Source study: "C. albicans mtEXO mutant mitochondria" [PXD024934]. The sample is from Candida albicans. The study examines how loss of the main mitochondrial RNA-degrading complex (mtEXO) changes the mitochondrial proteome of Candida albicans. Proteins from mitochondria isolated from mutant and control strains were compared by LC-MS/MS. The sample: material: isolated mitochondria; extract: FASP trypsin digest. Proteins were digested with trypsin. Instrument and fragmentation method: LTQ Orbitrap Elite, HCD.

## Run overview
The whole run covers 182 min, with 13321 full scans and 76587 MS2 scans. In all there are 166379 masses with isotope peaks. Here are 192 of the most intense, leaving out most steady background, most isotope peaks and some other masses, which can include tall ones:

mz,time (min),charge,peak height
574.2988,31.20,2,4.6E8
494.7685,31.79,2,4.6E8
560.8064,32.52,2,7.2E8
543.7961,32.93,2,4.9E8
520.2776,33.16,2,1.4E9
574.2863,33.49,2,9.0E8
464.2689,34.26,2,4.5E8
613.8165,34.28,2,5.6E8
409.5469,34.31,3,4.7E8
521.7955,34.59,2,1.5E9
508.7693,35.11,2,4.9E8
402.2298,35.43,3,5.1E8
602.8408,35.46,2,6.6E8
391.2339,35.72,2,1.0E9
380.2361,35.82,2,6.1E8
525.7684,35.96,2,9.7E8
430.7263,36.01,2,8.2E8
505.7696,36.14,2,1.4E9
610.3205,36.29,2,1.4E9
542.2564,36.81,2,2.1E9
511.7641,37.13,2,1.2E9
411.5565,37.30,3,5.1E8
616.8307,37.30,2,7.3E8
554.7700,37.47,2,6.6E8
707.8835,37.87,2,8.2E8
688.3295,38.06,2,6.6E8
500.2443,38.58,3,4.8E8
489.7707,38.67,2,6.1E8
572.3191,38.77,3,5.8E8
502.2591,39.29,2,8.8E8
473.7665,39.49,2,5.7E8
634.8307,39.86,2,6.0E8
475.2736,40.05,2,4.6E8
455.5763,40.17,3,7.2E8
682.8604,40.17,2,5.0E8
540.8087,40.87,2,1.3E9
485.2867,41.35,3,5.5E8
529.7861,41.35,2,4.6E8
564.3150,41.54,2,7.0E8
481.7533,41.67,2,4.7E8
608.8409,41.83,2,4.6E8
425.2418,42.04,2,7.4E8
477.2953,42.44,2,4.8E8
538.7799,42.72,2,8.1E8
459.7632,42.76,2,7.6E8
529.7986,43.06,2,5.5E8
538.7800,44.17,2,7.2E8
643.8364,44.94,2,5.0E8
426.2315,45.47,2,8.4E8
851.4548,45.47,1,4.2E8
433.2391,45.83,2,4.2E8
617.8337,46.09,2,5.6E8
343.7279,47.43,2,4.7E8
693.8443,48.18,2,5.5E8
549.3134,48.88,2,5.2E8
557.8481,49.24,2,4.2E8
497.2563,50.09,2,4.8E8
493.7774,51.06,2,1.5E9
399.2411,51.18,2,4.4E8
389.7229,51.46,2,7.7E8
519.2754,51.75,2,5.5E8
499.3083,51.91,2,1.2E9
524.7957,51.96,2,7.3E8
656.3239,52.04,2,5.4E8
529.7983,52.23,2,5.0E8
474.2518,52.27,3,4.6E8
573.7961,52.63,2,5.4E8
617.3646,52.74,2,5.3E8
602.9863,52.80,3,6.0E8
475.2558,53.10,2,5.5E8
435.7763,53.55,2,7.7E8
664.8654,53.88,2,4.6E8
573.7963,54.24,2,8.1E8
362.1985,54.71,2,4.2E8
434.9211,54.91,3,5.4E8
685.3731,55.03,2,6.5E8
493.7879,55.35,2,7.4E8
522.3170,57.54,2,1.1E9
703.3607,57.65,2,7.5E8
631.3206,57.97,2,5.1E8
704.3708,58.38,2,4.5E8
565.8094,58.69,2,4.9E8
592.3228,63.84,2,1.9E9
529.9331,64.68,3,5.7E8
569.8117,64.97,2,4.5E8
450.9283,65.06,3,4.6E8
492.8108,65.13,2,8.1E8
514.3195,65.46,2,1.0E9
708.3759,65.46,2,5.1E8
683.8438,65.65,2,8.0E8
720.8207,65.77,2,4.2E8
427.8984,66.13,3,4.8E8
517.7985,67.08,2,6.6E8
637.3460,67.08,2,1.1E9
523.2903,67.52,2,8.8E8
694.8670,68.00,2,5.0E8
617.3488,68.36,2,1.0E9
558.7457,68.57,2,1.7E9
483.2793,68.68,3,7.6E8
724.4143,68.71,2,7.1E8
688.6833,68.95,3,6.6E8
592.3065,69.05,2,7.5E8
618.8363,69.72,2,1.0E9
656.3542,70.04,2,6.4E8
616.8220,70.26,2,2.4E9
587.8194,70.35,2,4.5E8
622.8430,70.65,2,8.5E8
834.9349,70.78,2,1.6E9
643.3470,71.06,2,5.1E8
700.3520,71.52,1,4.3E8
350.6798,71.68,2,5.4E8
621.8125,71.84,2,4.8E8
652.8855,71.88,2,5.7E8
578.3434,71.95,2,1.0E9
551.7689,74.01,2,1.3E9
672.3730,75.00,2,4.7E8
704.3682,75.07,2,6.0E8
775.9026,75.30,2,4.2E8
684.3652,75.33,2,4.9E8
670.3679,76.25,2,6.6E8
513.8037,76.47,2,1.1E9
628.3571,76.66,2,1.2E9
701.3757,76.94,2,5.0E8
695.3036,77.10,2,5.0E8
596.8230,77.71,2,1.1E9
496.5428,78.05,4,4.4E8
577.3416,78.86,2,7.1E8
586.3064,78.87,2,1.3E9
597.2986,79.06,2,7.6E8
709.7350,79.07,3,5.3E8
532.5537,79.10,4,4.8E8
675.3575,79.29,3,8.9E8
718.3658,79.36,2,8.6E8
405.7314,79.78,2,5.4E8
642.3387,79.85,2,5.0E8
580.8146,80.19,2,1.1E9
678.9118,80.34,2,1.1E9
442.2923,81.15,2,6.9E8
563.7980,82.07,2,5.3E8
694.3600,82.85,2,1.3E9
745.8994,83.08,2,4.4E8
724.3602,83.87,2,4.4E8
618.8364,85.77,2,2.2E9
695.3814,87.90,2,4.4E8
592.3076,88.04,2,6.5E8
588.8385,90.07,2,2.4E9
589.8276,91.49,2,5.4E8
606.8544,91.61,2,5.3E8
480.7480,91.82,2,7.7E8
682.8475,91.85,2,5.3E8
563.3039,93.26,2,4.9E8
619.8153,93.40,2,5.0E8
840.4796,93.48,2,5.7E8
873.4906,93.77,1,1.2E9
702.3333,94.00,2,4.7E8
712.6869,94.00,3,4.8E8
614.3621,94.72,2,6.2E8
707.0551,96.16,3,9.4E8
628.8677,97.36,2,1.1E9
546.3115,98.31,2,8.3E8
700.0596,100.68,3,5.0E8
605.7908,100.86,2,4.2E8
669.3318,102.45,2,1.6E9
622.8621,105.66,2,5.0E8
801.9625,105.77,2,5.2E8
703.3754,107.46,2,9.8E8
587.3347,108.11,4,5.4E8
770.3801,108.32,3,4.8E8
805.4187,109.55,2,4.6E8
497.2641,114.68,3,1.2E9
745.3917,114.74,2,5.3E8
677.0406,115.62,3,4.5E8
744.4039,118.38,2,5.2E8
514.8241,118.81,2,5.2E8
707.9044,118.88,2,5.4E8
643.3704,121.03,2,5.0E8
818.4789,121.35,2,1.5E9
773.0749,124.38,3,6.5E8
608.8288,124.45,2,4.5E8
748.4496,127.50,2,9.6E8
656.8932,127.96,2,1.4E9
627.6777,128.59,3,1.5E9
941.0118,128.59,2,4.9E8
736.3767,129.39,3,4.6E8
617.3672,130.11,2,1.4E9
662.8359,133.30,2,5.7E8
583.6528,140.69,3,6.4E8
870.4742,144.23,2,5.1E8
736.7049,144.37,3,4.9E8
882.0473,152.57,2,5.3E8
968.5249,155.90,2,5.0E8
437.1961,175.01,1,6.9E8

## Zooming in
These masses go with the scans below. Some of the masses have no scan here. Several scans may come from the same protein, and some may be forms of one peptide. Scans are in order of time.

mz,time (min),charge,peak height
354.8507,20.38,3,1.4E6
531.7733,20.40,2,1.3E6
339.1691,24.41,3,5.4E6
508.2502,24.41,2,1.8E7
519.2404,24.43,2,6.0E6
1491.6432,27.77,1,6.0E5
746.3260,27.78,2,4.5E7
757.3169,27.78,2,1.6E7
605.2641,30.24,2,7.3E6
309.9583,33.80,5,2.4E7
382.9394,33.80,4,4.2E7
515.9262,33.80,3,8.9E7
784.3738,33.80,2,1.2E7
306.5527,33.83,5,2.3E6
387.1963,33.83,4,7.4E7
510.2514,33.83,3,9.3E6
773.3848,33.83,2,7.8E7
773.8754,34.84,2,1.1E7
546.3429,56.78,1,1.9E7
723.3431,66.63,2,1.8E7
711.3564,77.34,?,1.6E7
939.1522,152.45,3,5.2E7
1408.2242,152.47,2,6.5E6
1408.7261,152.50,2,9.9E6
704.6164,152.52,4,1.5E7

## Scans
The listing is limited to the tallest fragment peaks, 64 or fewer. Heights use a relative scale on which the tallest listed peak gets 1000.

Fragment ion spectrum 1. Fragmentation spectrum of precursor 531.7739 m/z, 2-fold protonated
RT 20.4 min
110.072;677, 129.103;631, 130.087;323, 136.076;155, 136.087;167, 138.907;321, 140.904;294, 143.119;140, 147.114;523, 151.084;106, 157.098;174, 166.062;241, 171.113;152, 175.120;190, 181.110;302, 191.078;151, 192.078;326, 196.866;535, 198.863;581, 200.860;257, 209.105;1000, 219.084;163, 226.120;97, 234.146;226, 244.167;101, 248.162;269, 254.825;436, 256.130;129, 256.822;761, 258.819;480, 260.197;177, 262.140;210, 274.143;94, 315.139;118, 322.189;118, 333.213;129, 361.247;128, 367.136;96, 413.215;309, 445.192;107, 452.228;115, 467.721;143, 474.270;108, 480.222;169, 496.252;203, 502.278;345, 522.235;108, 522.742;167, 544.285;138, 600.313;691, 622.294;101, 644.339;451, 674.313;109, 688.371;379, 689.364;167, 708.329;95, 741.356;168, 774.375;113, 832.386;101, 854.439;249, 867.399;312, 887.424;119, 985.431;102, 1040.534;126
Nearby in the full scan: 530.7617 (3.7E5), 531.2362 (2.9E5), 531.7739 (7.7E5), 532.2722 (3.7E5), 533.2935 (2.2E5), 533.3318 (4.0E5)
Interpreted peaks:
  147.114 y1+
  262.140 y2+
  741.356 y6+
  854.439 y7+
  496.252 y8++
  209.105 b2+
  322.189 b3+
  129.103 y1-H2O+
  130.087 y1-NH3+
  181.110 a2+
  367.136 internal DNH
  480.222 internal HIDN
  110.072 immonium H
Candidates: {"AHIDNHLDK": "very high, 99%"}
Protein: Elongation factor 3 (CEF3, P25997)

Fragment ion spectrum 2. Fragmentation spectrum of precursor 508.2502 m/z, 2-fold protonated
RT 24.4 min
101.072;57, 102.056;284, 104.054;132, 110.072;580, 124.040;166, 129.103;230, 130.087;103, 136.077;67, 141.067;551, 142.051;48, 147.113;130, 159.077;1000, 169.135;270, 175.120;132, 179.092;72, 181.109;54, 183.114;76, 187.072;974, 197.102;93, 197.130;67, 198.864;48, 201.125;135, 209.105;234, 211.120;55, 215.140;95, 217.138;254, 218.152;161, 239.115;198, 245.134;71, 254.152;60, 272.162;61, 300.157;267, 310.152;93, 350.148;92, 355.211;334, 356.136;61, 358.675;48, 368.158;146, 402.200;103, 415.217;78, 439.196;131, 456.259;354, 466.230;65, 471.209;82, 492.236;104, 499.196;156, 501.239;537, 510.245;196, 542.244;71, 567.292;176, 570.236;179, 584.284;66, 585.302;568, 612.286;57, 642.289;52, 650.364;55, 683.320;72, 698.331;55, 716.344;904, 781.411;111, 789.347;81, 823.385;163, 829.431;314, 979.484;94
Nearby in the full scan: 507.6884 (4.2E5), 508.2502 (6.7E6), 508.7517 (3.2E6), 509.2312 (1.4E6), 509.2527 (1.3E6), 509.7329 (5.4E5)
Interpreted peaks:
  147.113 y1+
  218.152 y2+
  355.211 y3+
  456.259 y4+
  585.302 y5+
  716.344 y6+
  358.675 y6++
  829.431 y7+
  415.217 y7++
  187.072 b2+
  300.157 b3+
  129.103 y1-H2O+
  130.087 y1-NH3+
  201.125 y2-NH3+
  567.292 y5-H2O+
  698.331 y6-H2O+
  159.077 a2+
  272.162 a3+
  181.109 internal HA-CO
  209.105 internal HA
  211.120 internal TH-CO
  217.138 internal LM-CO
  239.115 internal TH
  245.134 internal LM
  310.152 internal THA
  350.148 internal ETH-H2O
  368.158 internal ETH
  439.196 internal ETHA
  499.196 internal METH
  102.056 immonium E
  104.054 immonium M
  110.072 immonium H
Candidates: {"GELMETHAK": "very high, 99%"}
Protein: Elongation factor 3 (CEF3, P25997)

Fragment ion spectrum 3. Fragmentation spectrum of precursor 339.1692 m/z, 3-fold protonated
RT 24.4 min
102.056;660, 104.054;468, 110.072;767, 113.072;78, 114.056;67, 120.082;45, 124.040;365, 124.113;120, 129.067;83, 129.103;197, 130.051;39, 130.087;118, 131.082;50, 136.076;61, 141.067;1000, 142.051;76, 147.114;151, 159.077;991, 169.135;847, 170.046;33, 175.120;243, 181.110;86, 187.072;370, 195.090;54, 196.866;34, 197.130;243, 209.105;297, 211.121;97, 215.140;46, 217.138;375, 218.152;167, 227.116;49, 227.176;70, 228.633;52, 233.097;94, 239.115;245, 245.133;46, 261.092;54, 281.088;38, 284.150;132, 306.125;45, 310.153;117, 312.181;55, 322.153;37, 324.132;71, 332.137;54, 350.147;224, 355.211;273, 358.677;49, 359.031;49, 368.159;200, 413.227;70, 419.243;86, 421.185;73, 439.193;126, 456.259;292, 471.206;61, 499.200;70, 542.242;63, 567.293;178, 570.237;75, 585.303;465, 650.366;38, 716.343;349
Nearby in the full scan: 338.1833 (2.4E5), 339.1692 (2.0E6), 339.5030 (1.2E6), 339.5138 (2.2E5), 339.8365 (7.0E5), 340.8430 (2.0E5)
Same neutral mass as scan 2, at another charge and at about the same time. Recurring here: that scan's b2+, y1+, y2+, y3+, y4+, y5+, y6+ and y6++.
Interpreted peaks:
  147.114 y1+
  218.152 y2+
  355.211 y3+
  456.259 y4+
  228.633 y4++
  585.303 y5+
  716.343 y6+
  358.677 y6++
  187.072 b2+
  129.103 y1-H2O+
  130.087 y1-NH3+
  567.293 y5-H2O+
  284.150 y5-H2O++
  159.077 a2+
  310.153 internal THA
  350.147 internal ETH-H2O
  368.159 internal ETH
  439.193 internal ETHA
  499.200 internal METH
  102.056 immonium E
  104.054 immonium M
  110.072 immonium H
Candidates: {"GELMETHAK": "very high, 99%"}
Protein: Elongation factor 3 (CEF3, P25997)

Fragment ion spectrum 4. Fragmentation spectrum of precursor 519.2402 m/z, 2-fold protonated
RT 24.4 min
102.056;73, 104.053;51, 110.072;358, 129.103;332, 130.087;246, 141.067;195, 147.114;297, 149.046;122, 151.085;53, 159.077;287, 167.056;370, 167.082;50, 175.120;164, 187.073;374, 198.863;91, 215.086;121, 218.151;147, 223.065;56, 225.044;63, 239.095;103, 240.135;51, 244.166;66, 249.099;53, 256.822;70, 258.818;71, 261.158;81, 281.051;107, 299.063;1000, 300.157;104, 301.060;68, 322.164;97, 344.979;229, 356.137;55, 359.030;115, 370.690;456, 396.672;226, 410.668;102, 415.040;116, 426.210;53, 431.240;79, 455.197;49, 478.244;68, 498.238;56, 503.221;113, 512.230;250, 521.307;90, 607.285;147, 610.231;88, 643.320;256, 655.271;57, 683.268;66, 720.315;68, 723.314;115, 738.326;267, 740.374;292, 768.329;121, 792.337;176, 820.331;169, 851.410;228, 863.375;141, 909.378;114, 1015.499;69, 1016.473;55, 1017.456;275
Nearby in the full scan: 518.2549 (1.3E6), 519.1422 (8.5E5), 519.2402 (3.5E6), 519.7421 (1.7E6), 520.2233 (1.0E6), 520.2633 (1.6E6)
Relative to scan 2, this peptide measures about 21.98 Da heavier. The peaks in common include that scan's b2+, b3+, y1+ and y2+. Moved by the same mass, divided by the ion's charge: scan 2's y5+ to 607.285, y6+ to 738.326, y7+ to 851.410, y7++ to 426.210.
Interpreted peaks:
  147.114 y1+
  218.151 y2+
  607.285 y5+
  738.326 y6+
  851.410 y7+
  426.210 y7++
  187.073 b2+
  300.157 b3+
  683.268 b6+
  820.331 b7+
  410.668 b7++
  129.103 y1-H2O+
  130.087 y1-NH3+
  720.315 y6-H2O+
  159.077 a2+
  792.337 a7+
  102.056 immonium E
  104.053 immonium M
  110.072 immonium H
Candidates: {"GELMETHAK with a sodium ion in place of a proton (+21.982 Da) (unlocalised)": "high, 90%"}
Protein: Elongation factor 3 (CEF3, P25997)

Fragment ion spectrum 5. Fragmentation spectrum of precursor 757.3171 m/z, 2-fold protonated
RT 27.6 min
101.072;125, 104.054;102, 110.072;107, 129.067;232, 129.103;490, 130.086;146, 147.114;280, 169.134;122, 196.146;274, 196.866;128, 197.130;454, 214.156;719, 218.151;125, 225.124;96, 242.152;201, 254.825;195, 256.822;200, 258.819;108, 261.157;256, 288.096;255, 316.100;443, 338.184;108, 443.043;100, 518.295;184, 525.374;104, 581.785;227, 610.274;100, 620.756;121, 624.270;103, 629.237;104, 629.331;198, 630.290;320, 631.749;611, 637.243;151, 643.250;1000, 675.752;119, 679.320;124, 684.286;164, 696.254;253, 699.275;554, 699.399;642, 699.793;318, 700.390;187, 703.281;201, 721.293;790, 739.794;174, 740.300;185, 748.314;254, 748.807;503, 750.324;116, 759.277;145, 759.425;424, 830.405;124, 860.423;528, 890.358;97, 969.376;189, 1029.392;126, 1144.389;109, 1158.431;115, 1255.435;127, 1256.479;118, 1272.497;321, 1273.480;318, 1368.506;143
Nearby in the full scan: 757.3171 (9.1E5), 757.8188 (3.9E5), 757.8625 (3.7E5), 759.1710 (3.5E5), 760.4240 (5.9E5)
Interpreted peaks:
  147.114 y1+
  261.157 y2+
  1029.392 y8+
  1158.431 y9+
  1272.497 y10+
  242.152 b2+
  129.103 y1-H2O+
  130.086 y1-NH3+
  1255.435 y10-NH3+
  684.286 y11-H2O++
  225.124 b2-NH3+
  338.184 b3-H2O+
  101.072 a1+
  214.156 a2+
  748.314 parent-H2O++
  748.807 parent-NH3++
  104.054 immonium M
Candidates: {"QINEEDEQNMNK with a sodium ion in place of a proton (+21.982 Da) (unlocalised)": "low, 40%"}
Protein: Elongation factor 3 (CEF3, P25997), if the peptide is right

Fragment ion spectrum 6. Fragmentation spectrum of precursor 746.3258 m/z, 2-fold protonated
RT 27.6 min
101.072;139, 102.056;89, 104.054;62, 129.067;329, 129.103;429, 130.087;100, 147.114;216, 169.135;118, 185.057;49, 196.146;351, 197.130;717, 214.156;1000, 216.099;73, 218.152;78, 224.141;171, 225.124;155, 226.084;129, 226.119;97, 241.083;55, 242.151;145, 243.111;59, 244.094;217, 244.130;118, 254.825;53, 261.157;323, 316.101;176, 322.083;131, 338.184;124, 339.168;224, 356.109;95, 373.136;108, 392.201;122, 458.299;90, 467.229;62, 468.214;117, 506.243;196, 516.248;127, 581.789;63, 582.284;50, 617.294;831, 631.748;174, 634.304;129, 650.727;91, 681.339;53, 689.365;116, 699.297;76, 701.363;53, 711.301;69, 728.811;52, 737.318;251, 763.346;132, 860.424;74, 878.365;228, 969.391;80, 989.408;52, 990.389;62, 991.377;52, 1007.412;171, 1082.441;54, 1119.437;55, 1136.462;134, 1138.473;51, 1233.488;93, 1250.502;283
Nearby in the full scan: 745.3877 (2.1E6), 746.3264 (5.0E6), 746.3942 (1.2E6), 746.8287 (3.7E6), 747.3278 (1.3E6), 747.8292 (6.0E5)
Interpreted peaks:
  147.114 y1+
  261.157 y2+
  392.201 y3+
  506.243 y4+
  634.304 y5+
  763.346 y6+
  878.365 y7+
  1007.412 y8+
  1136.462 y9+
  1250.502 y10+
  242.151 b2+
  129.103 y1-H2O+
  130.087 y1-NH3+
  244.130 y2-NH3+
  989.408 y8-H2O+
  990.389 y8-NH3+
  1119.437 y9-NH3+
  1233.488 y10-NH3+
  224.141 b2-H2O+
  225.124 b2-NH3+
  338.184 b3-H2O+
  339.168 b3-NH3+
  467.229 b4-H2O+
  468.214 b4-NH3+
  711.301 b6-H2O+
  969.391 b8-NH3+
  1082.441 b9-H2O+
  101.072 a1+
  214.156 a2+
  737.318 parent-H2O++
  216.099 internal NE-CO
  226.084 internal NE-H2O
  243.111 internal QN
  244.094 internal NE
  373.136 internal NEE
  102.056 immonium E
  104.054 immonium M
Candidates: {"QINEEDEQNMNK": "very high, 99%"}
Protein: Elongation factor 3 (CEF3, P25997)

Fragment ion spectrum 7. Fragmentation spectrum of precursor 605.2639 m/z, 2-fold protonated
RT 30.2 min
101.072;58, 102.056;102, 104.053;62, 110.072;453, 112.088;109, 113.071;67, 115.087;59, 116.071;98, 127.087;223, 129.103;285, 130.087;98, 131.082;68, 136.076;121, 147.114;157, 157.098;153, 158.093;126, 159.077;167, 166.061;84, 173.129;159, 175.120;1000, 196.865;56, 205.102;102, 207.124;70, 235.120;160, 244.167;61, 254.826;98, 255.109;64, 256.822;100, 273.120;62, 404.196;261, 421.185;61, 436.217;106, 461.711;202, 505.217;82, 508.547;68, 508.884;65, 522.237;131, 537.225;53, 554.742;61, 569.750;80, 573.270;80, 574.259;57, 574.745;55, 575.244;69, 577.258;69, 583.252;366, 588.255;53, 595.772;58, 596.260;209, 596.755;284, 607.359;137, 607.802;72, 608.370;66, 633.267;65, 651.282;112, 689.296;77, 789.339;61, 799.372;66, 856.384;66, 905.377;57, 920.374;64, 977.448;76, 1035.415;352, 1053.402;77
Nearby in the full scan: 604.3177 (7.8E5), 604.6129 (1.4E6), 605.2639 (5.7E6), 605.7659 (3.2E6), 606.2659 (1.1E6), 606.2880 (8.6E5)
Interpreted peaks:
  175.120 y1+
  421.185 y3+
  522.237 y4+
  651.282 y5+
  404.196 y6++
  461.711 y7++
  554.742 y9++
  159.077 b2+
  789.339 b7+
  920.374 b8+
  1035.415 b9+
  158.093 y1-NH3+
  273.120 y2-NH3+
  505.217 y4-NH3+
  633.267 y5-H2O+
  905.377 y7-NH3+
  131.082 a2+
  596.260 parent-H2O++
  596.755 parent-NH3++
  102.056 immonium E
  104.053 immonium M
  112.088 immonium R-NH3
Candidates: {"TGEDRETMDR": "very high, 99%"}
Protein: Elongation factor 3 (CEF3, P25997)

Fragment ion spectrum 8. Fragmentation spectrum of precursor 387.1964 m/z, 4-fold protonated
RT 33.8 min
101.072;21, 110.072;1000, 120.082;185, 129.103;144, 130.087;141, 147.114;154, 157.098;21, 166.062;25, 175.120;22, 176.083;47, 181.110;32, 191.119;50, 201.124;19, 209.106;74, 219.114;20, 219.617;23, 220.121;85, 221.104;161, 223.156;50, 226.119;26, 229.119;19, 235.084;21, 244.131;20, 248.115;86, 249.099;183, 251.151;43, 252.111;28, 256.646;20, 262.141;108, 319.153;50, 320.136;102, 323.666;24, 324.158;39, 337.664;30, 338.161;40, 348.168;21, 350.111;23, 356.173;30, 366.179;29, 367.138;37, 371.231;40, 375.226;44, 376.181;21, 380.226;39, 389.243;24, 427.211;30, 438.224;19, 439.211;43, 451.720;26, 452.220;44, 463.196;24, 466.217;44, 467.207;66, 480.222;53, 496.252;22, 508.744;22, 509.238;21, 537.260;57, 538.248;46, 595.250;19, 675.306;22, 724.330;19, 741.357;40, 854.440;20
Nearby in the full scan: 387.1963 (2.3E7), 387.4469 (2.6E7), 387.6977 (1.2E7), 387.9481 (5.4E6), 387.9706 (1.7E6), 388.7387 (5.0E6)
Compared with scan 1, the neutral mass is about 483.22 Da heavier. Recurring here: scan 1's y1+, y2+, y6+, y7+ and y8++.
Interpreted peaks:
  147.114 y1+
  262.141 y2+
  375.226 y3+
  256.646 y4++
  741.357 y6+
  854.440 y7+
  496.252 y8++
  129.103 y1-H2O+
  130.087 y1-NH3+
  244.131 y2-H2O+
  724.330 y6-NH3+
  248.115 b2-H2O+
  249.099 b2-NH3+
  319.153 b3-H2O+
  320.136 b3-NH3+
  466.217 b4-H2O+
  467.207 b4-NH3+
  537.260 b5-H2O+
  538.248 b5-NH3+
  675.306 b6-NH3+
  337.664 b6-H2O++
  451.720 b8-H2O++
  508.744 b9-H2O++
  509.238 b9-NH3++
  101.072 a1+
  181.110 internal HA-CO
  191.119 internal AF-CO
  201.124 internal ID-CO
  209.106 internal HA
  219.114 internal AF
  223.156 internal HI-CO
  229.119 internal ID
  251.151 internal HI
  252.111 internal NH
  356.173 internal HAF
  366.179 internal HID
  367.138 internal DNH
  427.211 internal HAFA
  480.222 internal HIDN
  110.072 immonium H
  120.082 immonium F
Candidates: {"QHAFAHIDNHLDK": "very high, 99%"}
Protein: Elongation factor 3 (CEF3, P25997)

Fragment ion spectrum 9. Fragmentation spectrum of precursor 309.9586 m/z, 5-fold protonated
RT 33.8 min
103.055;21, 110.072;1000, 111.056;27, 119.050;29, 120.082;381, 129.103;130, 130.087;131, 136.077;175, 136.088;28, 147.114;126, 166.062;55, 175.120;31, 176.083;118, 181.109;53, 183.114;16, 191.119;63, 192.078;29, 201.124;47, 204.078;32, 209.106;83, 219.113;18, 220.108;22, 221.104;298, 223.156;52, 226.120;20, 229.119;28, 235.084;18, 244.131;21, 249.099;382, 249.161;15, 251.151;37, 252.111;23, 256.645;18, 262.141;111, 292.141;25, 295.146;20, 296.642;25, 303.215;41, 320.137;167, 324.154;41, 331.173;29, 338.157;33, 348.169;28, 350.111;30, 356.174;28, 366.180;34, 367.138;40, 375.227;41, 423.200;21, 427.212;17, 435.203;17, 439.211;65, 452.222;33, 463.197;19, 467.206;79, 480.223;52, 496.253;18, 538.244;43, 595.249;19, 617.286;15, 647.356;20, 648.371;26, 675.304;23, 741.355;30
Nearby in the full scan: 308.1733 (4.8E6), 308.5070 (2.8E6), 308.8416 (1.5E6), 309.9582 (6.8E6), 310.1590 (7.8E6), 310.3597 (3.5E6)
The same neutral mass as scan 8, at another charge and at about the same time. Shared peaks include that scan's y1+, y2+, y3+, y4++, y6+ and y8++.
Interpreted peaks:
  147.114 y1+
  262.141 y2+
  375.227 y3+
  256.645 y4++
  741.355 y6+
  496.253 y8++
  331.173 y8+++
  129.103 y1-H2O+
  130.087 y1-NH3+
  244.131 y2-H2O+
  249.099 b2-NH3+
  320.137 b3-NH3+
  467.206 b4-NH3+
  538.244 b5-NH3+
  675.304 b6-NH3+
  338.157 b6-NH3++
  181.109 internal HA-CO
  191.119 internal AF-CO
  201.124 internal ID-CO
  209.106 internal HA
  219.113 internal AF
  223.156 internal HI-CO
  229.119 internal ID
  251.151 internal HI
  252.111 internal NH
  356.174 internal HAF
  366.180 internal HID
  367.138 internal DNH
  427.212 internal HAFA
  480.223 internal HIDN
  110.072 immonium H
  120.082 immonium F
Candidates: {"QHAFAHIDNHLDK": "very high, 99%"}
Protein: Elongation factor 3 (CEF3, P25997)

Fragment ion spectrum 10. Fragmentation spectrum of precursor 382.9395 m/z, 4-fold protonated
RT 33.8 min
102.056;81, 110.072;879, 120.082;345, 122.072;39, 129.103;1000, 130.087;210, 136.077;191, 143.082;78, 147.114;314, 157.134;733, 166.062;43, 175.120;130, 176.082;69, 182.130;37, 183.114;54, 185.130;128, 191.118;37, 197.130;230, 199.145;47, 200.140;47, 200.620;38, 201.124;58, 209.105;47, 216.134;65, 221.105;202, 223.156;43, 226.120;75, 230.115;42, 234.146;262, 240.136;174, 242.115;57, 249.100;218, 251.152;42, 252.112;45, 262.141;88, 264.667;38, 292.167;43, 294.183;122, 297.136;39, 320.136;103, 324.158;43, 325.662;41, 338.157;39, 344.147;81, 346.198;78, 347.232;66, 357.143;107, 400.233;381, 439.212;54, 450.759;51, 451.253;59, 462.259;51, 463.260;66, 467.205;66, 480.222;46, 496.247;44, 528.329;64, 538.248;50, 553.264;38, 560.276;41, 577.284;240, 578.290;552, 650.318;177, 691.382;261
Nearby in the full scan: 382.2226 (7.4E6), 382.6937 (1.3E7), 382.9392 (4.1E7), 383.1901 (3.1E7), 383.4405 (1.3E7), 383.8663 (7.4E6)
Against scan 8, the neutral mass is about 17.03 Da lighter. Recurring here: scan 8's y1+, y2+ and y8++.
Interpreted peaks:
  147.114 y1+
  262.141 y2+
  496.247 y8++
  249.100 b2+
  320.136 b3+
  467.205 b4+
  538.248 b5+
  338.157 b6++
  129.103 y1-H2O+
  130.087 y1-NH3+
  221.105 a2+
  439.212 a4+
  480.222 internal HIDN
  110.072 immonium H
  120.082 immonium F
Candidates: {"[Gln->pyro-Glu]-QHAFAHIDNHLDK": "very high, 99%"}
Protein: Elongation factor 3 (CEF3, P25997)

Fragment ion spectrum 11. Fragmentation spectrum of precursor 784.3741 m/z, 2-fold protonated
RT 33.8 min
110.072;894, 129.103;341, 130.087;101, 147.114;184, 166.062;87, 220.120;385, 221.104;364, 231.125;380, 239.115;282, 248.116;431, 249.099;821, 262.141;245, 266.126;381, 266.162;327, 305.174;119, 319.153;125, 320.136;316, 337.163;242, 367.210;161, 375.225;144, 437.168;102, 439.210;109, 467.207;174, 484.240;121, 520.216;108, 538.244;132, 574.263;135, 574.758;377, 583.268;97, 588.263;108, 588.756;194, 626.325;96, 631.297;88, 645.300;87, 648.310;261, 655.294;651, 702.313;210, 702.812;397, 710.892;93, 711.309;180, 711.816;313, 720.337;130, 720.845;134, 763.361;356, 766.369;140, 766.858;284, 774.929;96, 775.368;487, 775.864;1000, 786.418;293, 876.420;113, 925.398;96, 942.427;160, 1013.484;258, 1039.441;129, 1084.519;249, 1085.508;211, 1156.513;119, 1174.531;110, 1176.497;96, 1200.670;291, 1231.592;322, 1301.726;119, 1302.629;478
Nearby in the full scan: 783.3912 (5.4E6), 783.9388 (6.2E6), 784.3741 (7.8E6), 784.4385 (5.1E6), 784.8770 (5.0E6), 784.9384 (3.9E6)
Relative to scan 9, this peptide measures about 21.98 Da heavier. Recurring here: that scan's y1+, y2+ and y3+.
Interpreted peaks:
  147.114 y1+
  262.141 y2+
  375.225 y3+
  626.325 y5+
  876.420 y7+
  1013.484 y8+
  1084.519 y9+
  1231.592 y10+
  1302.629 y11+
  720.337 y12++
  266.126 b2+
  337.163 b3+
  942.427 b8+
  129.103 y1-H2O+
  130.087 y1-NH3+
  248.116 b2-H2O+
  249.099 b2-NH3+
  319.153 b3-H2O+
  320.136 b3-NH3+
  467.207 b4-NH3+
  538.244 b5-NH3+
  925.398 b8-NH3+
  1039.441 b9-NH3+
  520.216 b9-NH3++
  1176.497 b10-NH3+
  588.263 b10-H2O++
  588.756 b10-NH3++
  645.300 b11-NH3++
  702.313 b12-H2O++
  702.812 b12-NH3++
  775.368 parent-H2O++
  775.864 parent-NH3++
  110.072 immonium H
  720.845 y12++ iso1
Candidates: {"QHAFAHIDNHLDK, carrying a sodium ion in place of a proton (+21.982 Da) at an undetermined site": "high, 90%"}
Protein: Elongation factor 3 (CEF3, P25997)

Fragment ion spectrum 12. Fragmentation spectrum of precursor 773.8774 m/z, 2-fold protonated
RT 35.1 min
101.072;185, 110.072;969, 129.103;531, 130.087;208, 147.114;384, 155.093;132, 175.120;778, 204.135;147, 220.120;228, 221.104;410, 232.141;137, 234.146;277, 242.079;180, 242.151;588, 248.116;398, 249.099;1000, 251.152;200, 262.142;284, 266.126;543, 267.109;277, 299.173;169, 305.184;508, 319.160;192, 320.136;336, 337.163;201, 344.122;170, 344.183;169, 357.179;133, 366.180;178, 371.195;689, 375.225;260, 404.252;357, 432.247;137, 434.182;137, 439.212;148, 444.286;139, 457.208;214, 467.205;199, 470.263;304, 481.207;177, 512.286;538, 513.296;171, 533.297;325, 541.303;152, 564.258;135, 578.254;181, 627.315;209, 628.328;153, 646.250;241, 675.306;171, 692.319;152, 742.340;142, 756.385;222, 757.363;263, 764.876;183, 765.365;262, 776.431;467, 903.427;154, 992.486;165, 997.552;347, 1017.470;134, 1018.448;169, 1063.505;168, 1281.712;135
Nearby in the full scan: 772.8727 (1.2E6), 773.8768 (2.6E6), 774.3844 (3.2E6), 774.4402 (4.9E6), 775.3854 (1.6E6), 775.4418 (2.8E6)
Compared with scan 9, the neutral mass is about 0.98 Da heavier. The peaks in common include that scan's y1+, y2+ and y3+. Shifted by that mass: that scan's y6+ to 742.340.
Interpreted peaks:
  147.114 y1+
  262.142 y2+
  375.225 y3+
  512.286 y4+
  627.315 y5+
  742.340 y6+
  992.486 y8+
  266.126 b2+
  337.163 b3+
  129.103 y1-H2O+
  130.087 y1-NH3+
  248.116 b2-H2O+
  249.099 b2-NH3+
  320.136 b3-NH3+
  467.205 b4-NH3+
  675.306 b6-NH3+
  1017.470 b9-H2O+
  1018.448 b9-NH3+
  578.254 b10-NH3++
  101.072 a1+
  764.876 parent-H2O++
  765.365 parent-NH3++
  251.152 internal HI
  366.180 internal HID
  481.207 internal HIDN[Deamidated]
  110.072 immonium H
Candidates: {"QHAFAHIDN[Deamidated]HLDK": "very high, 99%"}
Protein: Elongation factor 3 (CEF3, P25997)

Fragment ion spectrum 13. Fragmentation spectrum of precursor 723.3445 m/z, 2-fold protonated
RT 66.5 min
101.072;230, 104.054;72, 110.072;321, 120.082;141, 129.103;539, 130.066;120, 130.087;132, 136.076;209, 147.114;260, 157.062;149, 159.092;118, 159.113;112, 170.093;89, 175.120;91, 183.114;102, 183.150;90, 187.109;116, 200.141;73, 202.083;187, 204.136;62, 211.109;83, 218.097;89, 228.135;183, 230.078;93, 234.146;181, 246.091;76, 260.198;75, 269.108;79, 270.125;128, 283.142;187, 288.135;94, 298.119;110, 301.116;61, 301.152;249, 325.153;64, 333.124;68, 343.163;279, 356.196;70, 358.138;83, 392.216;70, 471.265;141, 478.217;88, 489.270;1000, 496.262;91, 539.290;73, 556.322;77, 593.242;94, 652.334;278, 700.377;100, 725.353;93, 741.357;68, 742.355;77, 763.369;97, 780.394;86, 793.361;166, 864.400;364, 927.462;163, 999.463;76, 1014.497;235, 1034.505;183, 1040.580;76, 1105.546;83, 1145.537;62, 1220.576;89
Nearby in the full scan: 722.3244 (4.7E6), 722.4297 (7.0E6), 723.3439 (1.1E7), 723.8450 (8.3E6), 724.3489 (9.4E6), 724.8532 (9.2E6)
Interpreted peaks:
  147.114 y1+
  234.146 y2+
  392.216 y4+
  489.270 y5+
  652.334 y6+
  780.394 y7+
  927.462 y8+
  1014.497 y9+
  1145.537 y10+
  187.109 b2+
  301.152 b3+
  129.103 y1-H2O+
  130.087 y1-NH3+
  763.369 y7-NH3+
  283.142 b3-H2O+
  159.113 a2+
  202.083 internal SN
  218.097 internal NM-CO
  246.091 internal NM
  333.124 internal SNM
  343.163 internal PGTS
  101.072 immonium Q
  104.054 immonium M
  120.082 immonium F
  136.076 immonium Y
Candidates: {"VSNMSFQYPGTSK": "very high, 99%"}
Protein: Elongation factor 3 (CEF3, P25997)

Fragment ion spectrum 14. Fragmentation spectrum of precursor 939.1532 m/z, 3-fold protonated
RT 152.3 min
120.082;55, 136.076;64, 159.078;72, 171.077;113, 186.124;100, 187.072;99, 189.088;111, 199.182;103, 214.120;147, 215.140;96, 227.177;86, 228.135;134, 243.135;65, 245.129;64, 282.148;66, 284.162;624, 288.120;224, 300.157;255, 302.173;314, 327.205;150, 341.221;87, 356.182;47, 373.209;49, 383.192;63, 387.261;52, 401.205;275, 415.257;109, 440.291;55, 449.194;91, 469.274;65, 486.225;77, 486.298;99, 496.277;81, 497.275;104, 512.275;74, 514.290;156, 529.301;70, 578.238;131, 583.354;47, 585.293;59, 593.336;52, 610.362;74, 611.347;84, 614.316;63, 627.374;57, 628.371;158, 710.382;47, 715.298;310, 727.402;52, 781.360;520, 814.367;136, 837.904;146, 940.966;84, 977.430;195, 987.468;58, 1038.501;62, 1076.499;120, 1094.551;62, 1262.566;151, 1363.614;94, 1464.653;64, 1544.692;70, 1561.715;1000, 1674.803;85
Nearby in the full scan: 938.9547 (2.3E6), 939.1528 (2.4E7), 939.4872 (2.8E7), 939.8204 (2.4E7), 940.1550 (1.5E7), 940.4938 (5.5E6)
Interpreted peaks:
  449.194 y3+
  578.238 y4+
  715.298 y5+
  814.367 y6+
  977.430 y7+
  1076.499 y8+
  1262.566 y10+
  1363.614 y11+
  1464.653 y12+
  1561.715 y13+
  781.360 y13++
  1674.803 y14+
  837.904 y14++
  1094.551 y19++
  189.088 b2+
  302.173 b3+
  415.257 b4+
  529.301 b5+
  628.371 b6+
  1544.692 y13-NH3+
  171.077 b2-H2O+
  284.162 b3-H2O+
  512.275 b5-NH3+
  610.362 b6-H2O+
  611.347 b6-NH3+
  387.261 a4+
  159.078 internal TG
  186.124 internal NV-CO
  187.072 internal GE
  199.182 internal LI-CO
  214.120 internal NV
  215.140 internal TL
  227.177 internal LI
  228.135 internal IN
  243.135 internal EL
  282.148 internal GEL-H2O
  288.120 internal TGE
  300.157 internal GEL
  327.205 internal INV
  341.221 internal LIN
  401.205 internal LTGE
  440.291 internal LINV
  486.225 internal PTTGE
  585.293 internal PTTGEV
  136.076 immonium Y
Candidates: {"STLINVLTGELLPTTGEVYVHENC[Carbamidomethyl]R": "very high, 99%"}
Protein: Elongation factor 3 (CEF3, P25997)

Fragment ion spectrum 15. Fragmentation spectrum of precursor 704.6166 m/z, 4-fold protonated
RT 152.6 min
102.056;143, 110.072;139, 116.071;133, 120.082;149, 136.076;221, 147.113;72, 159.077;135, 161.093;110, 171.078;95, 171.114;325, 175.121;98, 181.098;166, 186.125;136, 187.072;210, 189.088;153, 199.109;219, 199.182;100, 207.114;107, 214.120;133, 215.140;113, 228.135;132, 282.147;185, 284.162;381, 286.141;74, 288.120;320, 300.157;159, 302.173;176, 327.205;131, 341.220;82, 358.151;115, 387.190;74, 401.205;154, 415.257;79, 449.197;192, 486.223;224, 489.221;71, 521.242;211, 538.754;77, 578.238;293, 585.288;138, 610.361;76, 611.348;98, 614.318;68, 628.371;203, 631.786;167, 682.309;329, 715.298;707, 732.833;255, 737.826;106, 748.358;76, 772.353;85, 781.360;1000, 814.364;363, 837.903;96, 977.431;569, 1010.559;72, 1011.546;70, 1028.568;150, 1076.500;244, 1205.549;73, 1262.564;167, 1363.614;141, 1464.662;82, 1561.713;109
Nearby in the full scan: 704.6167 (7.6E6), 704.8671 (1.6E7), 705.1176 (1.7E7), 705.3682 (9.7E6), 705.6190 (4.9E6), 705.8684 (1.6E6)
The same neutral mass as scan 14, at another charge and at about the same time. The peaks in common include that scan's y7+, y8+, y10+, y11+, y12+, y13+, y13++ and y14++.
Interpreted peaks:
  175.121 y1+
  449.197 y3+
  578.238 y4+
  715.298 y5+
  358.151 y5++
  814.364 y6+
  977.431 y7+
  489.221 y7++
  1076.500 y8+
  538.754 y8++
  1205.549 y9+
  1262.564 y10+
  631.786 y10++
  1363.614 y11+
  682.309 y11++
  1464.662 y12+
  732.833 y12++
  1561.713 y13+
  781.360 y13++
  521.242 y13+++
  837.903 y14++
  189.088 b2+
  302.173 b3+
  415.257 b4+
  628.371 b6+
  1028.568 b10+
  772.353 y13-H2O++
  171.078 b2-H2O+
  284.162 b3-H2O+
  610.361 b6-H2O+
  611.348 b6-NH3+
  1010.559 b10-H2O+
  1011.546 b10-NH3+
  161.093 a2+
  159.077 internal TG
  171.114 internal PT-CO
  181.098 internal PT-H2O
  186.125 internal NV-CO
  187.072 internal GE
  199.109 internal PT
  214.120 internal NV
  215.140 internal TL
  228.135 internal IN
  282.147 internal GEL-H2O
  286.141 internal GEV
  288.120 internal TGE
  300.157 internal GEL
  327.205 internal INV
  341.220 internal LIN
  387.190 internal TGEV
  401.205 internal LTGE
  486.223 internal PTTGE
  585.288 internal PTTGEV
  102.056 immonium E
  110.072 immonium H
  136.076 immonium Y
Candidates: {"STLINVLTGELLPTTGEVYVHENC[Carbamidomethyl]R": "very high, 99%"}
Protein: Elongation factor 3 (CEF3, P25997)

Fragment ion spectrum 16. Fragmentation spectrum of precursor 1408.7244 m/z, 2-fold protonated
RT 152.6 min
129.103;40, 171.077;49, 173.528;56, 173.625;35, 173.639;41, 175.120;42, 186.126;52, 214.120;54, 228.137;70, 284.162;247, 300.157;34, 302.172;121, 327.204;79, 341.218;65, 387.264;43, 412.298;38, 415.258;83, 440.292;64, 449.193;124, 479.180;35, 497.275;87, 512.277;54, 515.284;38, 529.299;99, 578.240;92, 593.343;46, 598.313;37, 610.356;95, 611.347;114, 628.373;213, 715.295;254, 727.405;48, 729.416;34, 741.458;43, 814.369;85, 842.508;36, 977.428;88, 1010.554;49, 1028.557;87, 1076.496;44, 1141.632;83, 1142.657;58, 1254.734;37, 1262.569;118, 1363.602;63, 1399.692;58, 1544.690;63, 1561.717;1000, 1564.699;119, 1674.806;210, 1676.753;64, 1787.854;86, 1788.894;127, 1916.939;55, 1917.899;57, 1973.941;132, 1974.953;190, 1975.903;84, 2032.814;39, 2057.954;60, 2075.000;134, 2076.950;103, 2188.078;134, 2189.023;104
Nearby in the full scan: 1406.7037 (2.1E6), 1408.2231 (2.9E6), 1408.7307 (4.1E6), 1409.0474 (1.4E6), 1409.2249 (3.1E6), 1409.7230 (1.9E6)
Interpreted peaks:
  175.120 y1+
  449.193 y3+
  578.240 y4+
  715.295 y5+
  814.369 y6+
  977.428 y7+
  1076.496 y8+
  1262.569 y10+
  1363.602 y11+
  1561.717 y13+
  1674.806 y14+
  1787.854 y15+
  1916.939 y16+
  1973.941 y17+
  2075.000 y18+
  2188.078 y19+
  302.172 b3+
  415.258 b4+
  529.299 b5+
  628.373 b6+
  741.458 b7+
  842.508 b8+
  1028.557 b10+
  1141.632 b11+
  1254.734 b12+
  1544.690 y13-NH3+
  2057.954 y18-NH3+
  171.077 b2-H2O+
  284.162 b3-H2O+
  512.277 b5-NH3+
  610.356 b6-H2O+
  611.347 b6-NH3+
  1010.554 b10-H2O+
  387.264 a4+
  1399.692 parent-NH3++
  186.126 internal NV-CO
  214.120 internal NV
  228.137 internal IN
  300.157 internal GEL
  327.204 internal INV
  341.218 internal LIN
  440.292 internal LINV
  1974.953 y17+ iso1
Candidates: {"STLINVLTGELLPTTGEVYVHENC[Carbamidomethyl]R picked at isotope +1": "very high, 99%"}
Protein: Elongation factor 3 (CEF3, P25997)

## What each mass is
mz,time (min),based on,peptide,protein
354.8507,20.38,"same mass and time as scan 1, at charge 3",AHIDNHLDK,CEF3
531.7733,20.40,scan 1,AHIDNHLDK,CEF3
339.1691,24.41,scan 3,GELMETHAK,CEF3
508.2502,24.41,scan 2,GELMETHAK,CEF3
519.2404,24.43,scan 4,"GELMETHAK, carrying a sodium ion in place of a proton (+21.982 Da) at an undetermined site",CEF3
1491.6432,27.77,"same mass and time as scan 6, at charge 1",QINEEDEQNMNK,CEF3
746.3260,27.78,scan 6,QINEEDEQNMNK,CEF3
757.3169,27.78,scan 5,"QINEEDEQNMNK plus a sodium ion in place of a proton (+21.982 Da), site not determined (only a guess)","CEF3, if the peptide is right"
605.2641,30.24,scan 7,TGEDRETMDR,CEF3
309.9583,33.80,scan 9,QHAFAHIDNHLDK,CEF3
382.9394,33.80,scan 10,[Gln->pyro-Glu]-QHAFAHIDNHLDK,CEF3
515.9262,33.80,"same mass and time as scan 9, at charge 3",QHAFAHIDNHLDK,CEF3
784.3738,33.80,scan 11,"QHAFAHIDNHLDK, carrying a sodium ion in place of a proton (+21.982 Da) at an undetermined site",CEF3
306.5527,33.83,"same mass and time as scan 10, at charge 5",[Gln->pyro-Glu]-QHAFAHIDNHLDK,CEF3
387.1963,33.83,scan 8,QHAFAHIDNHLDK,CEF3
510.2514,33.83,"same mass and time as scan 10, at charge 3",[Gln->pyro-Glu]-QHAFAHIDNHLDK,CEF3
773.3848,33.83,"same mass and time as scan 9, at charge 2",QHAFAHIDNHLDK,CEF3
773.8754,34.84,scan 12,QHAFAHIDN[Deamidated]HLDK,CEF3
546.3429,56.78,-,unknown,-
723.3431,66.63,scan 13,VSNMSFQYPGTSK,CEF3
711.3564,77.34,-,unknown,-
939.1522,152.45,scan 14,STLINVLTGELLPTTGEVYVHENC[Carbamidomethyl]R,CEF3
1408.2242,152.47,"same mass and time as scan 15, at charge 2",STLINVLTGELLPTTGEVYVHENC[Carbamidomethyl]R,CEF3
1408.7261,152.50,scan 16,STLINVLTGELLPTTGEVYVHENC[Carbamidomethyl]R picked at isotope +1,CEF3
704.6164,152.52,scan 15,STLINVLTGELLPTTGEVYVHENC[Carbamidomethyl]R,CEF3

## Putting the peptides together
- Scans 1, 2, 3, 4, 6, 7, 8, 9, 10, 11, 12, 13, 14, 15 and 16: 7 peptides of Elongation factor 3 (CEF3, P25997). These scans cover residues 674-686, 713-737, 743-755, 767-776, 780-791 and 848-856 of its 1050 residues. Scan 5 may belong here too.